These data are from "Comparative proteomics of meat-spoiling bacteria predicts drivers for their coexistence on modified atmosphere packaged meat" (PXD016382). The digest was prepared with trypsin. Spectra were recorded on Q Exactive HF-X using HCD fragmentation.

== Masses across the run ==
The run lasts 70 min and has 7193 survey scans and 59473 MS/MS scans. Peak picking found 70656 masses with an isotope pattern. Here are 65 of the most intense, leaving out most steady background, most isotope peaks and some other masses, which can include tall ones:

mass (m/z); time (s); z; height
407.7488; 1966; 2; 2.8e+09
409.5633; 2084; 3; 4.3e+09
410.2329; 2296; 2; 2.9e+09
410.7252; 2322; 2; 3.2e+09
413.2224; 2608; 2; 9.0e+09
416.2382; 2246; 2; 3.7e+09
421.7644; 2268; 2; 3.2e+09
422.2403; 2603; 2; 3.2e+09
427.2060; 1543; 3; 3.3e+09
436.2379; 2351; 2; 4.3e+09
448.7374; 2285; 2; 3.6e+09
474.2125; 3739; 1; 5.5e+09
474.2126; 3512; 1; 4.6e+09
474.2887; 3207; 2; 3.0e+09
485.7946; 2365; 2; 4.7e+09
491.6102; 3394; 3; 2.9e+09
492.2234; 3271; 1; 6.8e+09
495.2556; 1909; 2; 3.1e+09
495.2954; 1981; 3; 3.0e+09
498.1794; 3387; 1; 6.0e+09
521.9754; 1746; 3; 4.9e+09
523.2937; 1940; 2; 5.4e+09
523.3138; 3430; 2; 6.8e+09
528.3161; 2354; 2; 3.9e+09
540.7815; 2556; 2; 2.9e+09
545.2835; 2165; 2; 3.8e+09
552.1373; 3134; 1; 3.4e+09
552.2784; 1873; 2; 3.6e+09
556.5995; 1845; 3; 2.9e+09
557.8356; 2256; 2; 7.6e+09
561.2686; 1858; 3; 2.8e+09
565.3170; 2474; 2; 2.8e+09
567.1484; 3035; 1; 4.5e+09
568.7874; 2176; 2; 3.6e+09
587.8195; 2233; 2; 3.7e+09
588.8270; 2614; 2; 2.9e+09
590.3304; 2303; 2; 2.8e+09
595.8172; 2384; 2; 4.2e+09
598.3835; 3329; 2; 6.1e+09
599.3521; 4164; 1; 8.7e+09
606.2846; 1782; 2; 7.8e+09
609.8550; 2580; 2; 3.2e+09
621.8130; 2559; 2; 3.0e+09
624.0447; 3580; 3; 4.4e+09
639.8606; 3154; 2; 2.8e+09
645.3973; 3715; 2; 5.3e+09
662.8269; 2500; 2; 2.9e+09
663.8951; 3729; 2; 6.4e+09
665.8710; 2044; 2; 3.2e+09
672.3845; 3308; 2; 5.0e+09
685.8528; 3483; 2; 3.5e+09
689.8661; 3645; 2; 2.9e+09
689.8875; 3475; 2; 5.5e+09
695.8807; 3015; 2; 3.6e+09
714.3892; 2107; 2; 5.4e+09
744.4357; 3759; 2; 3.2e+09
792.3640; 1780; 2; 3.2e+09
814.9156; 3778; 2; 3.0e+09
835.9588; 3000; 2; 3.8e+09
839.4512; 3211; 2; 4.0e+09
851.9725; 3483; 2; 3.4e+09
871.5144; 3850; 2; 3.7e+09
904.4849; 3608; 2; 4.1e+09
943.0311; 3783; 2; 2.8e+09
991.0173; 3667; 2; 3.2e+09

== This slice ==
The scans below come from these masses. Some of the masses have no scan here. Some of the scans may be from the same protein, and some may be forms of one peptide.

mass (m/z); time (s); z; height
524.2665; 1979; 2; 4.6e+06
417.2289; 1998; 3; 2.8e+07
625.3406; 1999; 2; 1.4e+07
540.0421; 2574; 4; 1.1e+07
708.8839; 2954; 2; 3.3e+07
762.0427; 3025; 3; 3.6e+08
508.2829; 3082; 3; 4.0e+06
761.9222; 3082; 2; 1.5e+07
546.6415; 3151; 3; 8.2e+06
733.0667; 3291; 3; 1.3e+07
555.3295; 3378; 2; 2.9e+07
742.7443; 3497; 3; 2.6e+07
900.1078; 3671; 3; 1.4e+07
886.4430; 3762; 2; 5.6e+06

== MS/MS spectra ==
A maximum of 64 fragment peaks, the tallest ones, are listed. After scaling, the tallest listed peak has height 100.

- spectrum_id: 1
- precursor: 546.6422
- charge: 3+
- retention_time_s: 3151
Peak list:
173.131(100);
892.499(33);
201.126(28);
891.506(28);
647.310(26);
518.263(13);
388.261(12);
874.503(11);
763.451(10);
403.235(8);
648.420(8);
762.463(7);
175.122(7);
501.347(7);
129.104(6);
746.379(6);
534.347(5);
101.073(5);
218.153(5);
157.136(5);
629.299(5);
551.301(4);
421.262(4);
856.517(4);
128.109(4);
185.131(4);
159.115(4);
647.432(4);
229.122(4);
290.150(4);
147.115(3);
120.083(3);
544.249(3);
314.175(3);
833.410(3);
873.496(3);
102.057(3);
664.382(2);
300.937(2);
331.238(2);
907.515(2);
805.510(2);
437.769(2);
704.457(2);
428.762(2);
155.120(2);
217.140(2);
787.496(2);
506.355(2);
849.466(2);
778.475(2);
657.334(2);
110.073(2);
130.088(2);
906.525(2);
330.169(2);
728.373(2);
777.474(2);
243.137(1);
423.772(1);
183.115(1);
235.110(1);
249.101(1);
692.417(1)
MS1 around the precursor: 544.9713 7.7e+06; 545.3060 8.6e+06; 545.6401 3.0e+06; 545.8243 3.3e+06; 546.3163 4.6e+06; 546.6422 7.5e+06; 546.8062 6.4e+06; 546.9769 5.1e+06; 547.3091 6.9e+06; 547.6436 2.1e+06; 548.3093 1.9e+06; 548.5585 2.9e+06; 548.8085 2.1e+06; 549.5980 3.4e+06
Possible peptides:
#1 LGIHILGTSVEDLDR [99%]
Protein: Carbamoyl phosphate synthase large chain (carB, A0A7Z8G4P0)
Peak assignments:
175.12	y1 +R
290.15	y2 +D
403.24	y3 +L
518.26	y4 +D
647.31	y5 +E
746.38	y6 +V
833.41	y7 +S
421.26	b4
534.35	b5 +I
647.43	b6 +L
704.46	b7 +G
805.51	b8 +T
629.30	y5-H2O
728.37	y6-H2O
787.50	b8-H2O
437.77	b9-H2O++
506.36	a5
102.06	imm. E
110.07	imm. H
Looks chimeric with: TVENFLGLAK (2+), giving y1 147.12, b2 201.13, y2 218.15, b3 330.17, y3 331.24, y4 388.26, y5 501.35, y6 648.42, y7 762.46, y8 891.51

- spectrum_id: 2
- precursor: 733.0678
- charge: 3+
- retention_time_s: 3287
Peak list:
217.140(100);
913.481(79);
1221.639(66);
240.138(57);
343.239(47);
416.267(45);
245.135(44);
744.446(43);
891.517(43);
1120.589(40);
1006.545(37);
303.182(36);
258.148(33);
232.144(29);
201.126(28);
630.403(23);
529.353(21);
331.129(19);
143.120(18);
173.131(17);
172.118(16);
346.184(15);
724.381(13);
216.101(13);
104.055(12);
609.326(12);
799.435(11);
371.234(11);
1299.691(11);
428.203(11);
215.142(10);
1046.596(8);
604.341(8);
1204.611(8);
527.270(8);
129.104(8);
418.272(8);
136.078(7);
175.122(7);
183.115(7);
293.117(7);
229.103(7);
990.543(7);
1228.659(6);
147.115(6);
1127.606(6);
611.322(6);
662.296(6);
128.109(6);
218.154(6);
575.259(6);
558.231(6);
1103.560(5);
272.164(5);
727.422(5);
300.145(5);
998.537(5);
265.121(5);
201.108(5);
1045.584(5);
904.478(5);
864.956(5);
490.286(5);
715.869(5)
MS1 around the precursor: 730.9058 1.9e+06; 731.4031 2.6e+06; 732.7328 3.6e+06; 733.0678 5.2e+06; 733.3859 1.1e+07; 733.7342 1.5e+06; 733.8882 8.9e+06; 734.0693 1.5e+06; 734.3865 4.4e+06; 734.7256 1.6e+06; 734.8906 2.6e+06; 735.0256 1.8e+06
Possible peptides:
#1 VTGIPMAQVATHC(cam)ILGESLAK selected as M+1 [99%]
Protein: Carbamoyl phosphate synthase large chain (carB, A0A7Z8G4P0)
Peak assignments:
147.12	y1 +K
218.15	y2 +A
418.27	y4 +SL
604.34	y6 +GE
990.54	y9 +C(cam)IL
1127.61	y10 +H
1228.66	y11 +T
1299.69	y12 +A
799.44	y15++ +AQV
864.96	y16++ +M
913.48	y17++ +P
998.54	y19++ +GI
201.13	b2 +VT
258.15	b3 +G
371.23	b4 +I
129.10	y1-H2O
904.48	y17-H2O++
183.12	b2-H2O
240.14	b3-H2O
173.13	a2
343.24	a4
272.16	internal-TGI
300.15	internal-PMA
428.20	internal-PMAQ
527.27	internal-PMAQV
104.06	imm. M

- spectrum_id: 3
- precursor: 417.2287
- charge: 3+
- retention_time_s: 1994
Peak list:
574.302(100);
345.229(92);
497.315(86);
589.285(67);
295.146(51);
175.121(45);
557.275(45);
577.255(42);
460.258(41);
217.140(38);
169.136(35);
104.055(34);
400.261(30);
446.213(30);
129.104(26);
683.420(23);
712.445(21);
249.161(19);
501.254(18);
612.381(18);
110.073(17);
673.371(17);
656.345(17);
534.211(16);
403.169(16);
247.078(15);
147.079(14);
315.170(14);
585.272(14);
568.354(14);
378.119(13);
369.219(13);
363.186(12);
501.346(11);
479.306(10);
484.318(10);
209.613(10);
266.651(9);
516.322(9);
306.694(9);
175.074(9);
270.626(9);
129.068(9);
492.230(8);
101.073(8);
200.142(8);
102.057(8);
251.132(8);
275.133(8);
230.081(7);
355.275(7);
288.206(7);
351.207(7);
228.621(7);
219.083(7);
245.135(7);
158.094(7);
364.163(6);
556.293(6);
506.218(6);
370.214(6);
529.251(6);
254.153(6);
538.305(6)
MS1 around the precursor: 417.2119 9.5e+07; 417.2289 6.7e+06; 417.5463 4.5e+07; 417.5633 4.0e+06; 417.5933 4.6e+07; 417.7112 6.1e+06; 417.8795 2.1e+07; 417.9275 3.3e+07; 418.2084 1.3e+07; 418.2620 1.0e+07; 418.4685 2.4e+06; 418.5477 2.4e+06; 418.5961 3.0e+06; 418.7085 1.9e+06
Possible peptides:
#1 SSPEHPVLIDR [90%]
Protein: Carbamoyl phosphate synthase large chain (carB, A0A7Z8G4P0)
Peak assignments:
175.12	y1 +R
516.32	y4 +LID
712.45	y6 +PV
538.31	y9++ +PEH
175.07	b2 +SS
158.09	y1-NH3
147.08	a2
102.06	imm. E
110.07	imm. H
Looks chimeric with: KLIEQAAPPGVK (3+), giving b3 355.28, y4 400.26, b4 484.32, y5 497.32, y6 568.35, b5 612.38, b6 683.42

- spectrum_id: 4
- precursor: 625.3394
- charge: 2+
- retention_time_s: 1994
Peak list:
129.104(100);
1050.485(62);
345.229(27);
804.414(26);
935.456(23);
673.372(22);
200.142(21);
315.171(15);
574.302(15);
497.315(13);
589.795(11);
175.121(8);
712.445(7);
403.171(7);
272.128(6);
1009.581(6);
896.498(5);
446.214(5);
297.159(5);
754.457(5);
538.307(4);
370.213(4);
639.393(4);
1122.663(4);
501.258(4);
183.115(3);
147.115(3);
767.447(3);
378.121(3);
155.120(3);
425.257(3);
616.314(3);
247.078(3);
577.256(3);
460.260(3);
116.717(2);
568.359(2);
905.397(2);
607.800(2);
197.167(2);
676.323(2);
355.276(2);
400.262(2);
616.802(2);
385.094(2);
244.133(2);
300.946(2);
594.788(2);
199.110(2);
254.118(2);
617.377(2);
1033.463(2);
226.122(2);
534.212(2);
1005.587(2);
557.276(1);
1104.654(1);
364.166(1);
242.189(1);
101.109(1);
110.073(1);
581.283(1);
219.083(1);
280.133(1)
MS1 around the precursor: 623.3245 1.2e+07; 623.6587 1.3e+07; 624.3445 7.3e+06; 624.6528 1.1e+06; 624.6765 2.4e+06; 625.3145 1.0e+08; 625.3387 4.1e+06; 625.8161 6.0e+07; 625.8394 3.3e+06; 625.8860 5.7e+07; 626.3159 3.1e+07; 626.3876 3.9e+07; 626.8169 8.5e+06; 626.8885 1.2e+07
Same neutral mass as scan 3, in a different charge state and at about the same time. The peaks in common include scan 3's y1, y6 and y9++.
Possible peptides:
#1 SSPEHPVLIDR [90%]
Protein: Carbamoyl phosphate synthase large chain (carB, A0A7Z8G4P0)
Peak assignments:
175.12	y1 +R
712.45	y6
425.26	y7++ +H
538.31	y9++ +PE
272.13	b3 +SSP
254.12	b3-H2O
244.13	a3
110.07	imm. H
Looks chimeric with: KLIEQAAPPGVK (2+), giving y1 147.12, b2 242.19, b3 355.28, y4 400.26, y5 497.32, y7 639.39, b7 754.46, y8 767.45, y9 896.50, b10 1005.59, y10 1009.58, b11 1104.65, y11 1122.66

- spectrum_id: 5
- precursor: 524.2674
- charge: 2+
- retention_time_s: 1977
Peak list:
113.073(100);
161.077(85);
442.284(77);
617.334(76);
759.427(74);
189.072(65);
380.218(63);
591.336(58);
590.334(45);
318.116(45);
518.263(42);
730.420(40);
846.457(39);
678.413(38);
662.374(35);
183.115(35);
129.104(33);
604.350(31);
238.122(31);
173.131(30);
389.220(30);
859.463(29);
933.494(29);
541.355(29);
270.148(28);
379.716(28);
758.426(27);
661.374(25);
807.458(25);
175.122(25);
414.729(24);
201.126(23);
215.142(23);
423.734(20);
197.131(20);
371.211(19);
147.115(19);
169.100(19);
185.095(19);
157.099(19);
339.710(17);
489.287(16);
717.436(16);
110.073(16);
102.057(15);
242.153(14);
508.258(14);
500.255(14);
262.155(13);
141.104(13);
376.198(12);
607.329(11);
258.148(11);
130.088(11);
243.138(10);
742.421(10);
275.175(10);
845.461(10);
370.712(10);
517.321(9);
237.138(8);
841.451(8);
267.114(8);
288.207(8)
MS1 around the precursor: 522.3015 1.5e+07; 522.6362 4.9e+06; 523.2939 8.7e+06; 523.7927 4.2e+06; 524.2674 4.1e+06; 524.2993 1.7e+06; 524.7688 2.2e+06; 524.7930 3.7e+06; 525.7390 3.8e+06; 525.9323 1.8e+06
Possible peptides:
#1 GMEIVENQK [99%]
Protein: Carbamoyl phosphate synthase large chain (carB, A0A7Z8G4P0)
Peak assignments:
147.12	y1 +K
275.18	y2 +Q
389.22	y3 +N
518.26	y4 +E
617.33	y5 +V
730.42	y6 +I
859.46	y7 +E
189.07	b2 +GM
318.12	b3 +E
129.10	y1-H2O
130.09	y1-NH3
258.15	y2-NH3
371.21	y3-H2O
500.26	y4-H2O
841.45	y7-H2O
161.08	a2
102.06	imm. E
Looks chimeric with: LSSPATLNSR (2+), giving y1 175.12, b2 201.13, y2 262.16, y3 376.20, y4 489.29, y5 590.33, y6 661.37, y7 758.43, y8 845.46

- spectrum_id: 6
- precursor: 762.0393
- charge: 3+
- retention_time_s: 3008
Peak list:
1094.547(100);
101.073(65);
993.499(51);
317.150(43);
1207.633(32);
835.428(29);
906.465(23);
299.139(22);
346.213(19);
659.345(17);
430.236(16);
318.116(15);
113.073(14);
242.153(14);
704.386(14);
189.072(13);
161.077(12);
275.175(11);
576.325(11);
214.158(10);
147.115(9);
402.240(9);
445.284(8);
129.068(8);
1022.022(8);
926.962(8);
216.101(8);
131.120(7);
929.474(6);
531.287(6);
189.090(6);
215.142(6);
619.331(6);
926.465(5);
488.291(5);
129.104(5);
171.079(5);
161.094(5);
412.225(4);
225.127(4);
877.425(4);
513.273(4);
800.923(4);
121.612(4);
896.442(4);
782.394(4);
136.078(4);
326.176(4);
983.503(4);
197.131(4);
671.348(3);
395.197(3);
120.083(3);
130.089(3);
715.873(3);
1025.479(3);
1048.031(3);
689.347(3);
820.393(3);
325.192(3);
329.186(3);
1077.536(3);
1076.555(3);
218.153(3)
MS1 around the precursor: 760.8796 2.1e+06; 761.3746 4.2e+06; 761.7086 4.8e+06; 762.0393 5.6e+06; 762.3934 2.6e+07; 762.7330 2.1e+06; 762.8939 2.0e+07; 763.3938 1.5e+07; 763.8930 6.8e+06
Possible peptides:
#1 GMEIVEN(deam)QKDLENYMGNAVK selected as M+1 [70%]
#2 GMEIVENQ(deam)KDLENYMGNAVK selected as M+1 [20%]
Protein: Carbamoyl phosphate synthase large chain (carB, A0A7Z8G4P0)
Peak assignments, taking the likeliest candidate:
147.12	y1 +K
488.29	y5
619.33	y6 +M
782.39	y7 +Y
896.44	y8 +N
1025.48	y9 +E
877.43	y15++
926.96	y16++ +V
983.50	y17++ +I
189.07	b2 +GM
318.12	b3 +E
129.10	y1-H2O
130.09	y1-NH3
161.08	a2
101.07	imm. Q
136.08	imm. Y

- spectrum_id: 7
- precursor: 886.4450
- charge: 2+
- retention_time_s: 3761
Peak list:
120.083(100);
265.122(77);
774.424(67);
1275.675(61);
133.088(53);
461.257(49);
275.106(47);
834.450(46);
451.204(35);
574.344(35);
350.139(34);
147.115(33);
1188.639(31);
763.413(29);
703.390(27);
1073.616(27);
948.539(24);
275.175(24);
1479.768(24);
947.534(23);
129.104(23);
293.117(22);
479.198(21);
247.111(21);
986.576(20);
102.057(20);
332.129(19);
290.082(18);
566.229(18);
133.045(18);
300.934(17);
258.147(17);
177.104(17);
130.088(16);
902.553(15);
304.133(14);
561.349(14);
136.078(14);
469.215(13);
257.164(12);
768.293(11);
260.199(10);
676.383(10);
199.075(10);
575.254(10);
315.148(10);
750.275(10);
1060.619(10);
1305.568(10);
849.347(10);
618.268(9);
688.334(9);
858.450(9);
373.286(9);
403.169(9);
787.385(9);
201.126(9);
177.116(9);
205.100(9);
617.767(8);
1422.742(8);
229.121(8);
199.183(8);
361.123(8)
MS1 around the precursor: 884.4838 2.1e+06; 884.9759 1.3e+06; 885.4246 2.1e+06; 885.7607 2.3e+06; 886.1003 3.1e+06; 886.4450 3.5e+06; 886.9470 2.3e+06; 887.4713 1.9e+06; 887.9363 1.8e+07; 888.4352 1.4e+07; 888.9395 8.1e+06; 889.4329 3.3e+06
Possible peptides:
#1 EYGFSDSVIAELWQK [99%]
Protein: Carbamoyl phosphate synthase large chain (carB, A0A7Z8G4P0)
Peak assignments:
147.12	y1 +K
275.18	y2 +Q
461.26	y3 +W
574.34	y4 +L
703.39	y5 +E
774.42	y6 +A
986.58	y8 +VI
1073.62	y9 +S
1188.64	y10 +D
1275.68	y11 +S
1422.74	y12 +F
1479.77	y13 +G
293.12	b2 +EY
350.14	b3 +G
129.10	y1-H2O
130.09	y1-NH3
257.16	y2-H2O
258.15	y2-NH3
275.11	b2-H2O
332.13	b3-H2O
479.20	b4-H2O
566.23	b5-H2O
768.29	b7-H2O
102.06	a1
265.12	a2
177.10	internal-GF-CO
205.10	internal-GF
315.15	internal-WQ
120.08	imm. F
136.08	imm. Y
Looks chimeric with: DKLDEM(ox)DLEEAC(cam)ELLASDGMLIK (3+), giving y2 260.20, y3 373.29, y5 561.35, y6 676.38, y7 763.41, y8 834.45, y9 947.53, y10 1060.62, b11 1305.57

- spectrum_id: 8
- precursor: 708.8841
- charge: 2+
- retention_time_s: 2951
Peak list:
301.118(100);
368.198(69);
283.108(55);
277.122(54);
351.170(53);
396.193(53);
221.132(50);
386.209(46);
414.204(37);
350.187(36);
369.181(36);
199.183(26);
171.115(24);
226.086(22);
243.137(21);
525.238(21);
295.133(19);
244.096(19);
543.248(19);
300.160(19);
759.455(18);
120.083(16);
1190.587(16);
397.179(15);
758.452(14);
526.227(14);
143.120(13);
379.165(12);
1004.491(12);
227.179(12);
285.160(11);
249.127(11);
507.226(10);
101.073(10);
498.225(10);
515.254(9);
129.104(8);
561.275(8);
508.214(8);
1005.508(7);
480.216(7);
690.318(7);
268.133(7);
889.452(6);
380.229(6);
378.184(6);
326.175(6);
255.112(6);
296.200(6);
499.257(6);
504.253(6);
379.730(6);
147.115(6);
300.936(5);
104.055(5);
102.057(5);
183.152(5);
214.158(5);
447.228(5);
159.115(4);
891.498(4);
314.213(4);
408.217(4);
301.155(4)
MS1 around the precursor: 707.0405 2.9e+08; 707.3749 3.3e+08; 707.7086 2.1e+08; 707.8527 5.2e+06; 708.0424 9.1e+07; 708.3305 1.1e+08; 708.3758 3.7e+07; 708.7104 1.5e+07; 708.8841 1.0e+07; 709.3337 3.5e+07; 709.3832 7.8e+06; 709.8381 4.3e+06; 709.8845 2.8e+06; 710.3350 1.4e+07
Possible peptides:
#1 LLSVDTNLGPEMK [90%]
Protein: Carbamoyl phosphate synthase large chain (carB, A0A7Z8G4P0)
Peak assignments:
147.12	y1 +K
504.25	y4 +PEM
561.28	y5 +G
889.45	y8 +TNL
1004.49	y9 +D
1190.59	y11 +SV
227.18	b2 +LL
314.21	b3 +S
129.10	y1-H2O
296.20	b3-H2O
199.18	a2
102.06	imm. E
104.06	imm. M

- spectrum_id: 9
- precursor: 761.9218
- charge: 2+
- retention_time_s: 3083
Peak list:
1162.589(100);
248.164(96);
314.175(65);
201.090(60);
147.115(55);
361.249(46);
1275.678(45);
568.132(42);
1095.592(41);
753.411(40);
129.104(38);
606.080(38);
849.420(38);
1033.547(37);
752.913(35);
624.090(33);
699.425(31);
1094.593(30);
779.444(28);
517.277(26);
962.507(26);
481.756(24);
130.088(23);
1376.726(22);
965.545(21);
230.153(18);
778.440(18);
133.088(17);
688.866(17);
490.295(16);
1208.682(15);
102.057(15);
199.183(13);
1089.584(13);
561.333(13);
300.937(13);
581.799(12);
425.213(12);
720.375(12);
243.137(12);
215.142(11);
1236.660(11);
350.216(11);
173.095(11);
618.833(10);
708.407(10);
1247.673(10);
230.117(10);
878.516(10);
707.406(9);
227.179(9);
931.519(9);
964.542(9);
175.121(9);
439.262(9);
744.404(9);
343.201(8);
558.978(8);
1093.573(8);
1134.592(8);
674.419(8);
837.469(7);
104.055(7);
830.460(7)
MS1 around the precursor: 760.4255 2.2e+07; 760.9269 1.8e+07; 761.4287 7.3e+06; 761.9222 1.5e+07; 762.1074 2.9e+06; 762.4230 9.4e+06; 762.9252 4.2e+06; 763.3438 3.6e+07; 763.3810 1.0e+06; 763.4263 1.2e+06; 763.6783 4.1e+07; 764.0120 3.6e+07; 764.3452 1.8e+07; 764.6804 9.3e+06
Possible peptides:
#1 RGYTIEELAELTK [99%]
Protein: Carbamoyl phosphate synthase large chain (carB, A0A7Z8G4P0)
Peak assignments:
147.12	y1 +K
248.16	y2 +T
361.25	y3 +L
490.30	y4 +E
561.33	y5 +A
674.42	y6 +L
720.38	b6
849.42	b7 +E
425.21	b7++
962.51	b8 +L
481.76	b8++
1033.55	b9 +A
517.28	b9++
1162.59	b10 +E
581.80	b10++
1275.68	b11 +L
1376.73	b12 +T
688.87	b12++
129.10	y1-H2O
130.09	y1-NH3
230.15	y2-H2O
1134.59	a10
1247.67	a11
752.91	p-H2O++
753.41	p-NH3++
215.14	internal-TI
243.14	internal-IE
102.06	imm. E
Looks chimeric with: AELIESVATSTGLTK (2+), giving b2 201.09, b3 314.18, y7 707.41, y8 778.44, y10 964.54

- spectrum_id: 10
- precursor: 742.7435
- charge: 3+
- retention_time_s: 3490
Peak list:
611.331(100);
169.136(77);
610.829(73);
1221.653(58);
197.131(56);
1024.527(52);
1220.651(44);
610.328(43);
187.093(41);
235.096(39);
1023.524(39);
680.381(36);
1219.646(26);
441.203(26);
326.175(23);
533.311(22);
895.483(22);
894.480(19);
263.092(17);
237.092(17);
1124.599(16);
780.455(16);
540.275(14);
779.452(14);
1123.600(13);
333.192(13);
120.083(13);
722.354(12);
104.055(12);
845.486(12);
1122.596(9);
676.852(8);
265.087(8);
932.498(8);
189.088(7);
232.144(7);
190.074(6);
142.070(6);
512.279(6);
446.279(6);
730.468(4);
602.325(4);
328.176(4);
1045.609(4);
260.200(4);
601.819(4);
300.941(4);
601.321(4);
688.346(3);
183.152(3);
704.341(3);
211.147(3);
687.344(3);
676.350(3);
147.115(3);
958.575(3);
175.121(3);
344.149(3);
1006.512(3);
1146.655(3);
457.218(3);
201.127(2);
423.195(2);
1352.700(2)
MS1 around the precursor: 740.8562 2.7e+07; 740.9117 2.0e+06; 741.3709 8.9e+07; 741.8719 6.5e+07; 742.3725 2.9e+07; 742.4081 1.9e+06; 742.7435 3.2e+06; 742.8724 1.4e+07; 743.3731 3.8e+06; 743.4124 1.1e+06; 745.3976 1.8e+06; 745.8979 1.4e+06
Possible peptides:
#1 EAVEHGVPLFTSLDTANAILK selected as M+1 [85%]
Protein: Carbamoyl phosphate synthase large chain (carB, A0A7Z8G4P0)
Peak assignments:
147.12	y1 +K
260.20	y2 +L
730.47	y7
845.49	y8 +D
958.58	y9 +L
1045.61	y10 +S
1146.66	y11 +T
722.35	b7
932.50	b9 +PL
704.34	b7-H2O
120.08	imm. F

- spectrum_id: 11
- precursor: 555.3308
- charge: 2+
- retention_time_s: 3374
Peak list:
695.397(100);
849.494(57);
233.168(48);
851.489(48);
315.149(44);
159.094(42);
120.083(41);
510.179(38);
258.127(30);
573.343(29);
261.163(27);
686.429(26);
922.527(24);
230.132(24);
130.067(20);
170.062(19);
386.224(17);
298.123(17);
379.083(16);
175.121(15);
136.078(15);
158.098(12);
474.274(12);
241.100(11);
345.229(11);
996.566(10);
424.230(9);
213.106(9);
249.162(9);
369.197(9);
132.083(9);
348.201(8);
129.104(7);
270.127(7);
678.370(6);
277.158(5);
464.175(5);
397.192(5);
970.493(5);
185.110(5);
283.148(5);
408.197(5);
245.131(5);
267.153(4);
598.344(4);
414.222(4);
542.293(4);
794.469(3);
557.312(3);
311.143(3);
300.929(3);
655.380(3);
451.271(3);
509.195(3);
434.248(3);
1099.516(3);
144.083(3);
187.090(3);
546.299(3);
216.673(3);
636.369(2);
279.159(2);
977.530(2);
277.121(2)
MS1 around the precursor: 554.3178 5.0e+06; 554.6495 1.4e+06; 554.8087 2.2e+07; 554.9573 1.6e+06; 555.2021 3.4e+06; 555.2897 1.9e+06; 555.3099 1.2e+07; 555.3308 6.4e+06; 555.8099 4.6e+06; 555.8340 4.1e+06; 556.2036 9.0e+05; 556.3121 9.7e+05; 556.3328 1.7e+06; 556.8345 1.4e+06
Possible peptides:
#1 LFYLVEGIR [99%]
Protein: Carbamoyl phosphate synthase large chain (carB, A0A7Z8G4P0)
Peak assignments:
175.12	y1 +R
345.23	y3 +GI
474.27	y4 +E
573.34	y5 +V
686.43	y6 +L
849.49	y7 +Y
996.57	y8 +F
261.16	b2 +LF
424.23	b3 +Y
233.17	a2
120.08	imm. F
136.08	imm. Y
Looks chimeric with: WAGVPFYIR (2+), giving b2 258.13, b3 315.15, b4 414.22, y3 451.27, y4 598.34, y5 695.40, y6 794.47, y7 851.49, y8 922.53

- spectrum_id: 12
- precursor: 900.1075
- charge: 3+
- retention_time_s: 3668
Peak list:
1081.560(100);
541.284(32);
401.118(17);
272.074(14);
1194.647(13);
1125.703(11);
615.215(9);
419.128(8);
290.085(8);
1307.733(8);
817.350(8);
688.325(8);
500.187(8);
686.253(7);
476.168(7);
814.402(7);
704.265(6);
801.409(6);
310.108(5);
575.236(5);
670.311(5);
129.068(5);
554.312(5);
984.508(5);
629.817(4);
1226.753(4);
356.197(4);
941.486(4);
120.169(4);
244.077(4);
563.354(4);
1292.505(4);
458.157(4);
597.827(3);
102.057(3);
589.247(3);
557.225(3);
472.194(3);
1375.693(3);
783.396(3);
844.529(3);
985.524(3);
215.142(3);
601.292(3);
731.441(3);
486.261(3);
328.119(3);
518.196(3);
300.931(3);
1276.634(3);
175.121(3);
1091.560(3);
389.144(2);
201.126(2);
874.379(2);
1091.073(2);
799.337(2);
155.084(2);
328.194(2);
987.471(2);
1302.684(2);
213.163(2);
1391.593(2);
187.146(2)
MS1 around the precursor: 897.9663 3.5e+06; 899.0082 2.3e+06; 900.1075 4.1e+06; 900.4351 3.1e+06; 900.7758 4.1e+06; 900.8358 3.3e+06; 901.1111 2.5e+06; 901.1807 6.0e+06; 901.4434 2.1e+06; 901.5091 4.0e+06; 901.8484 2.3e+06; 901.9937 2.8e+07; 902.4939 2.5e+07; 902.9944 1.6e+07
Possible peptides:
#1 EC(cam)EVDAISDGTDVLIPGIMEHIER [99%]
Protein: Carbamoyl phosphate synthase large chain (carB, A0A7Z8G4P0)
Peak assignments:
175.12	y1 +R
554.31	y4 +HIE
814.40	y6 +ME
984.51	y8 +GI
1081.56	y9 +P
541.28	y9++
1194.65	y10 +I
597.83	y10++
1307.73	y11 +L
941.49	y17++
290.09	b2 +EC(cam)
419.13	b3 +E
518.20	b4 +V
704.27	b6 +DA
817.35	b7 +I
1292.51	b12
1391.59	b13 +V
272.07	b2-H2O
401.12	b3-H2O
500.19	b4-H2O
615.22	b5-H2O
686.25	b6-H2O
799.34	b7-H2O
102.06	a1
155.08	internal-PG
201.13	internal-IS
213.16	internal-VL
328.19	internal-DVL

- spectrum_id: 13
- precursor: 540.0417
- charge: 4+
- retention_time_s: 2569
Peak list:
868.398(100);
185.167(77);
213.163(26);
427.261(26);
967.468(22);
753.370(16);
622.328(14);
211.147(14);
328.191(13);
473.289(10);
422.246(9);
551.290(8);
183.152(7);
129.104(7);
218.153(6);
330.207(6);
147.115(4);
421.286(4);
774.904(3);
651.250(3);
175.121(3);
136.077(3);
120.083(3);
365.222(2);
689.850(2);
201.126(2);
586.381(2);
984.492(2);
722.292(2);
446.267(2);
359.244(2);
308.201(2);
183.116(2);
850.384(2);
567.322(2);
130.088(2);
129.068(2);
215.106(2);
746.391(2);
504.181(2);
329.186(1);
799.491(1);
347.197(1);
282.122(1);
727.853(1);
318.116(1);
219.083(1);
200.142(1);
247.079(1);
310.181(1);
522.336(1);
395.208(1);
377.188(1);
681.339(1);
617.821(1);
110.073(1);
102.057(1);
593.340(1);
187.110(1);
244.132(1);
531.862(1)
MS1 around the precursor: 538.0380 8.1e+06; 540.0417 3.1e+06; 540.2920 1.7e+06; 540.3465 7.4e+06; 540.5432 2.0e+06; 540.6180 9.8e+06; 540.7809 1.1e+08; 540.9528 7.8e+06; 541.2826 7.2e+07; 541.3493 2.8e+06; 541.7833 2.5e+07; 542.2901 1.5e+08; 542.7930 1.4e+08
Possible peptides:
#1 EVDKISANEDEKNVLNAIR [60%]
Protein: Carbamoyl phosphate synthase large chain (carB, A0A7Z8G4P0), if the peptide is right
Peak assignments:
175.12	y1 +R
359.24	y3 +AI
473.29	y4 +N
799.49	y7 +NVL
567.32	b5-H2O
727.85	b13-H2O++
102.06	a1
201.13	a2

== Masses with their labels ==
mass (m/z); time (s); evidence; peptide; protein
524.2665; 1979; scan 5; GMEIVENQK; carB
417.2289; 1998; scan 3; SSPEHPVLIDR; carB
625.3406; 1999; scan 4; SSPEHPVLIDR; carB
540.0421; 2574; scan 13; EVDKISANEDEKNVLNAIR (uncertain); carB, if the peptide is right
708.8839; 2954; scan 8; LLSVDTNLGPEMK; carB
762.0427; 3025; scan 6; GMEIVEN(deam)QKDLENYMGNAVK selected as M+1 (uncertain); carB
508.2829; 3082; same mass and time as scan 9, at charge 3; RGYTIEELAELTK; carB
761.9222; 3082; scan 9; RGYTIEELAELTK; carB
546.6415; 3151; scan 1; LGIHILGTSVEDLDR; carB
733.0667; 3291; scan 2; VTGIPMAQVATHC(cam)ILGESLAK selected as M+1; carB
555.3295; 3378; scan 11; LFYLVEGIR; carB
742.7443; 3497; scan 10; EAVEHGVPLFTSLDTANAILK selected as M+1; carB
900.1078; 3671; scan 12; EC(cam)EVDAISDGTDVLIPGIMEHIER; carB
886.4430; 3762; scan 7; EYGFSDSVIAELWQK; carB

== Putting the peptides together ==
- Scans 1, 2, 3, 4, 5, 6, 7, 8, 9, 10, 11 and 12: 11 peptides of Carbamoyl phosphate synthase large chain (carB, A0A7Z8G4P0). These scans cover residues 432-453, 487-501, 649-663, 716-746, 752-775, 847-867, 893-905 and 1028-1048 of its 1060 residues. Scan 13 may belong here too.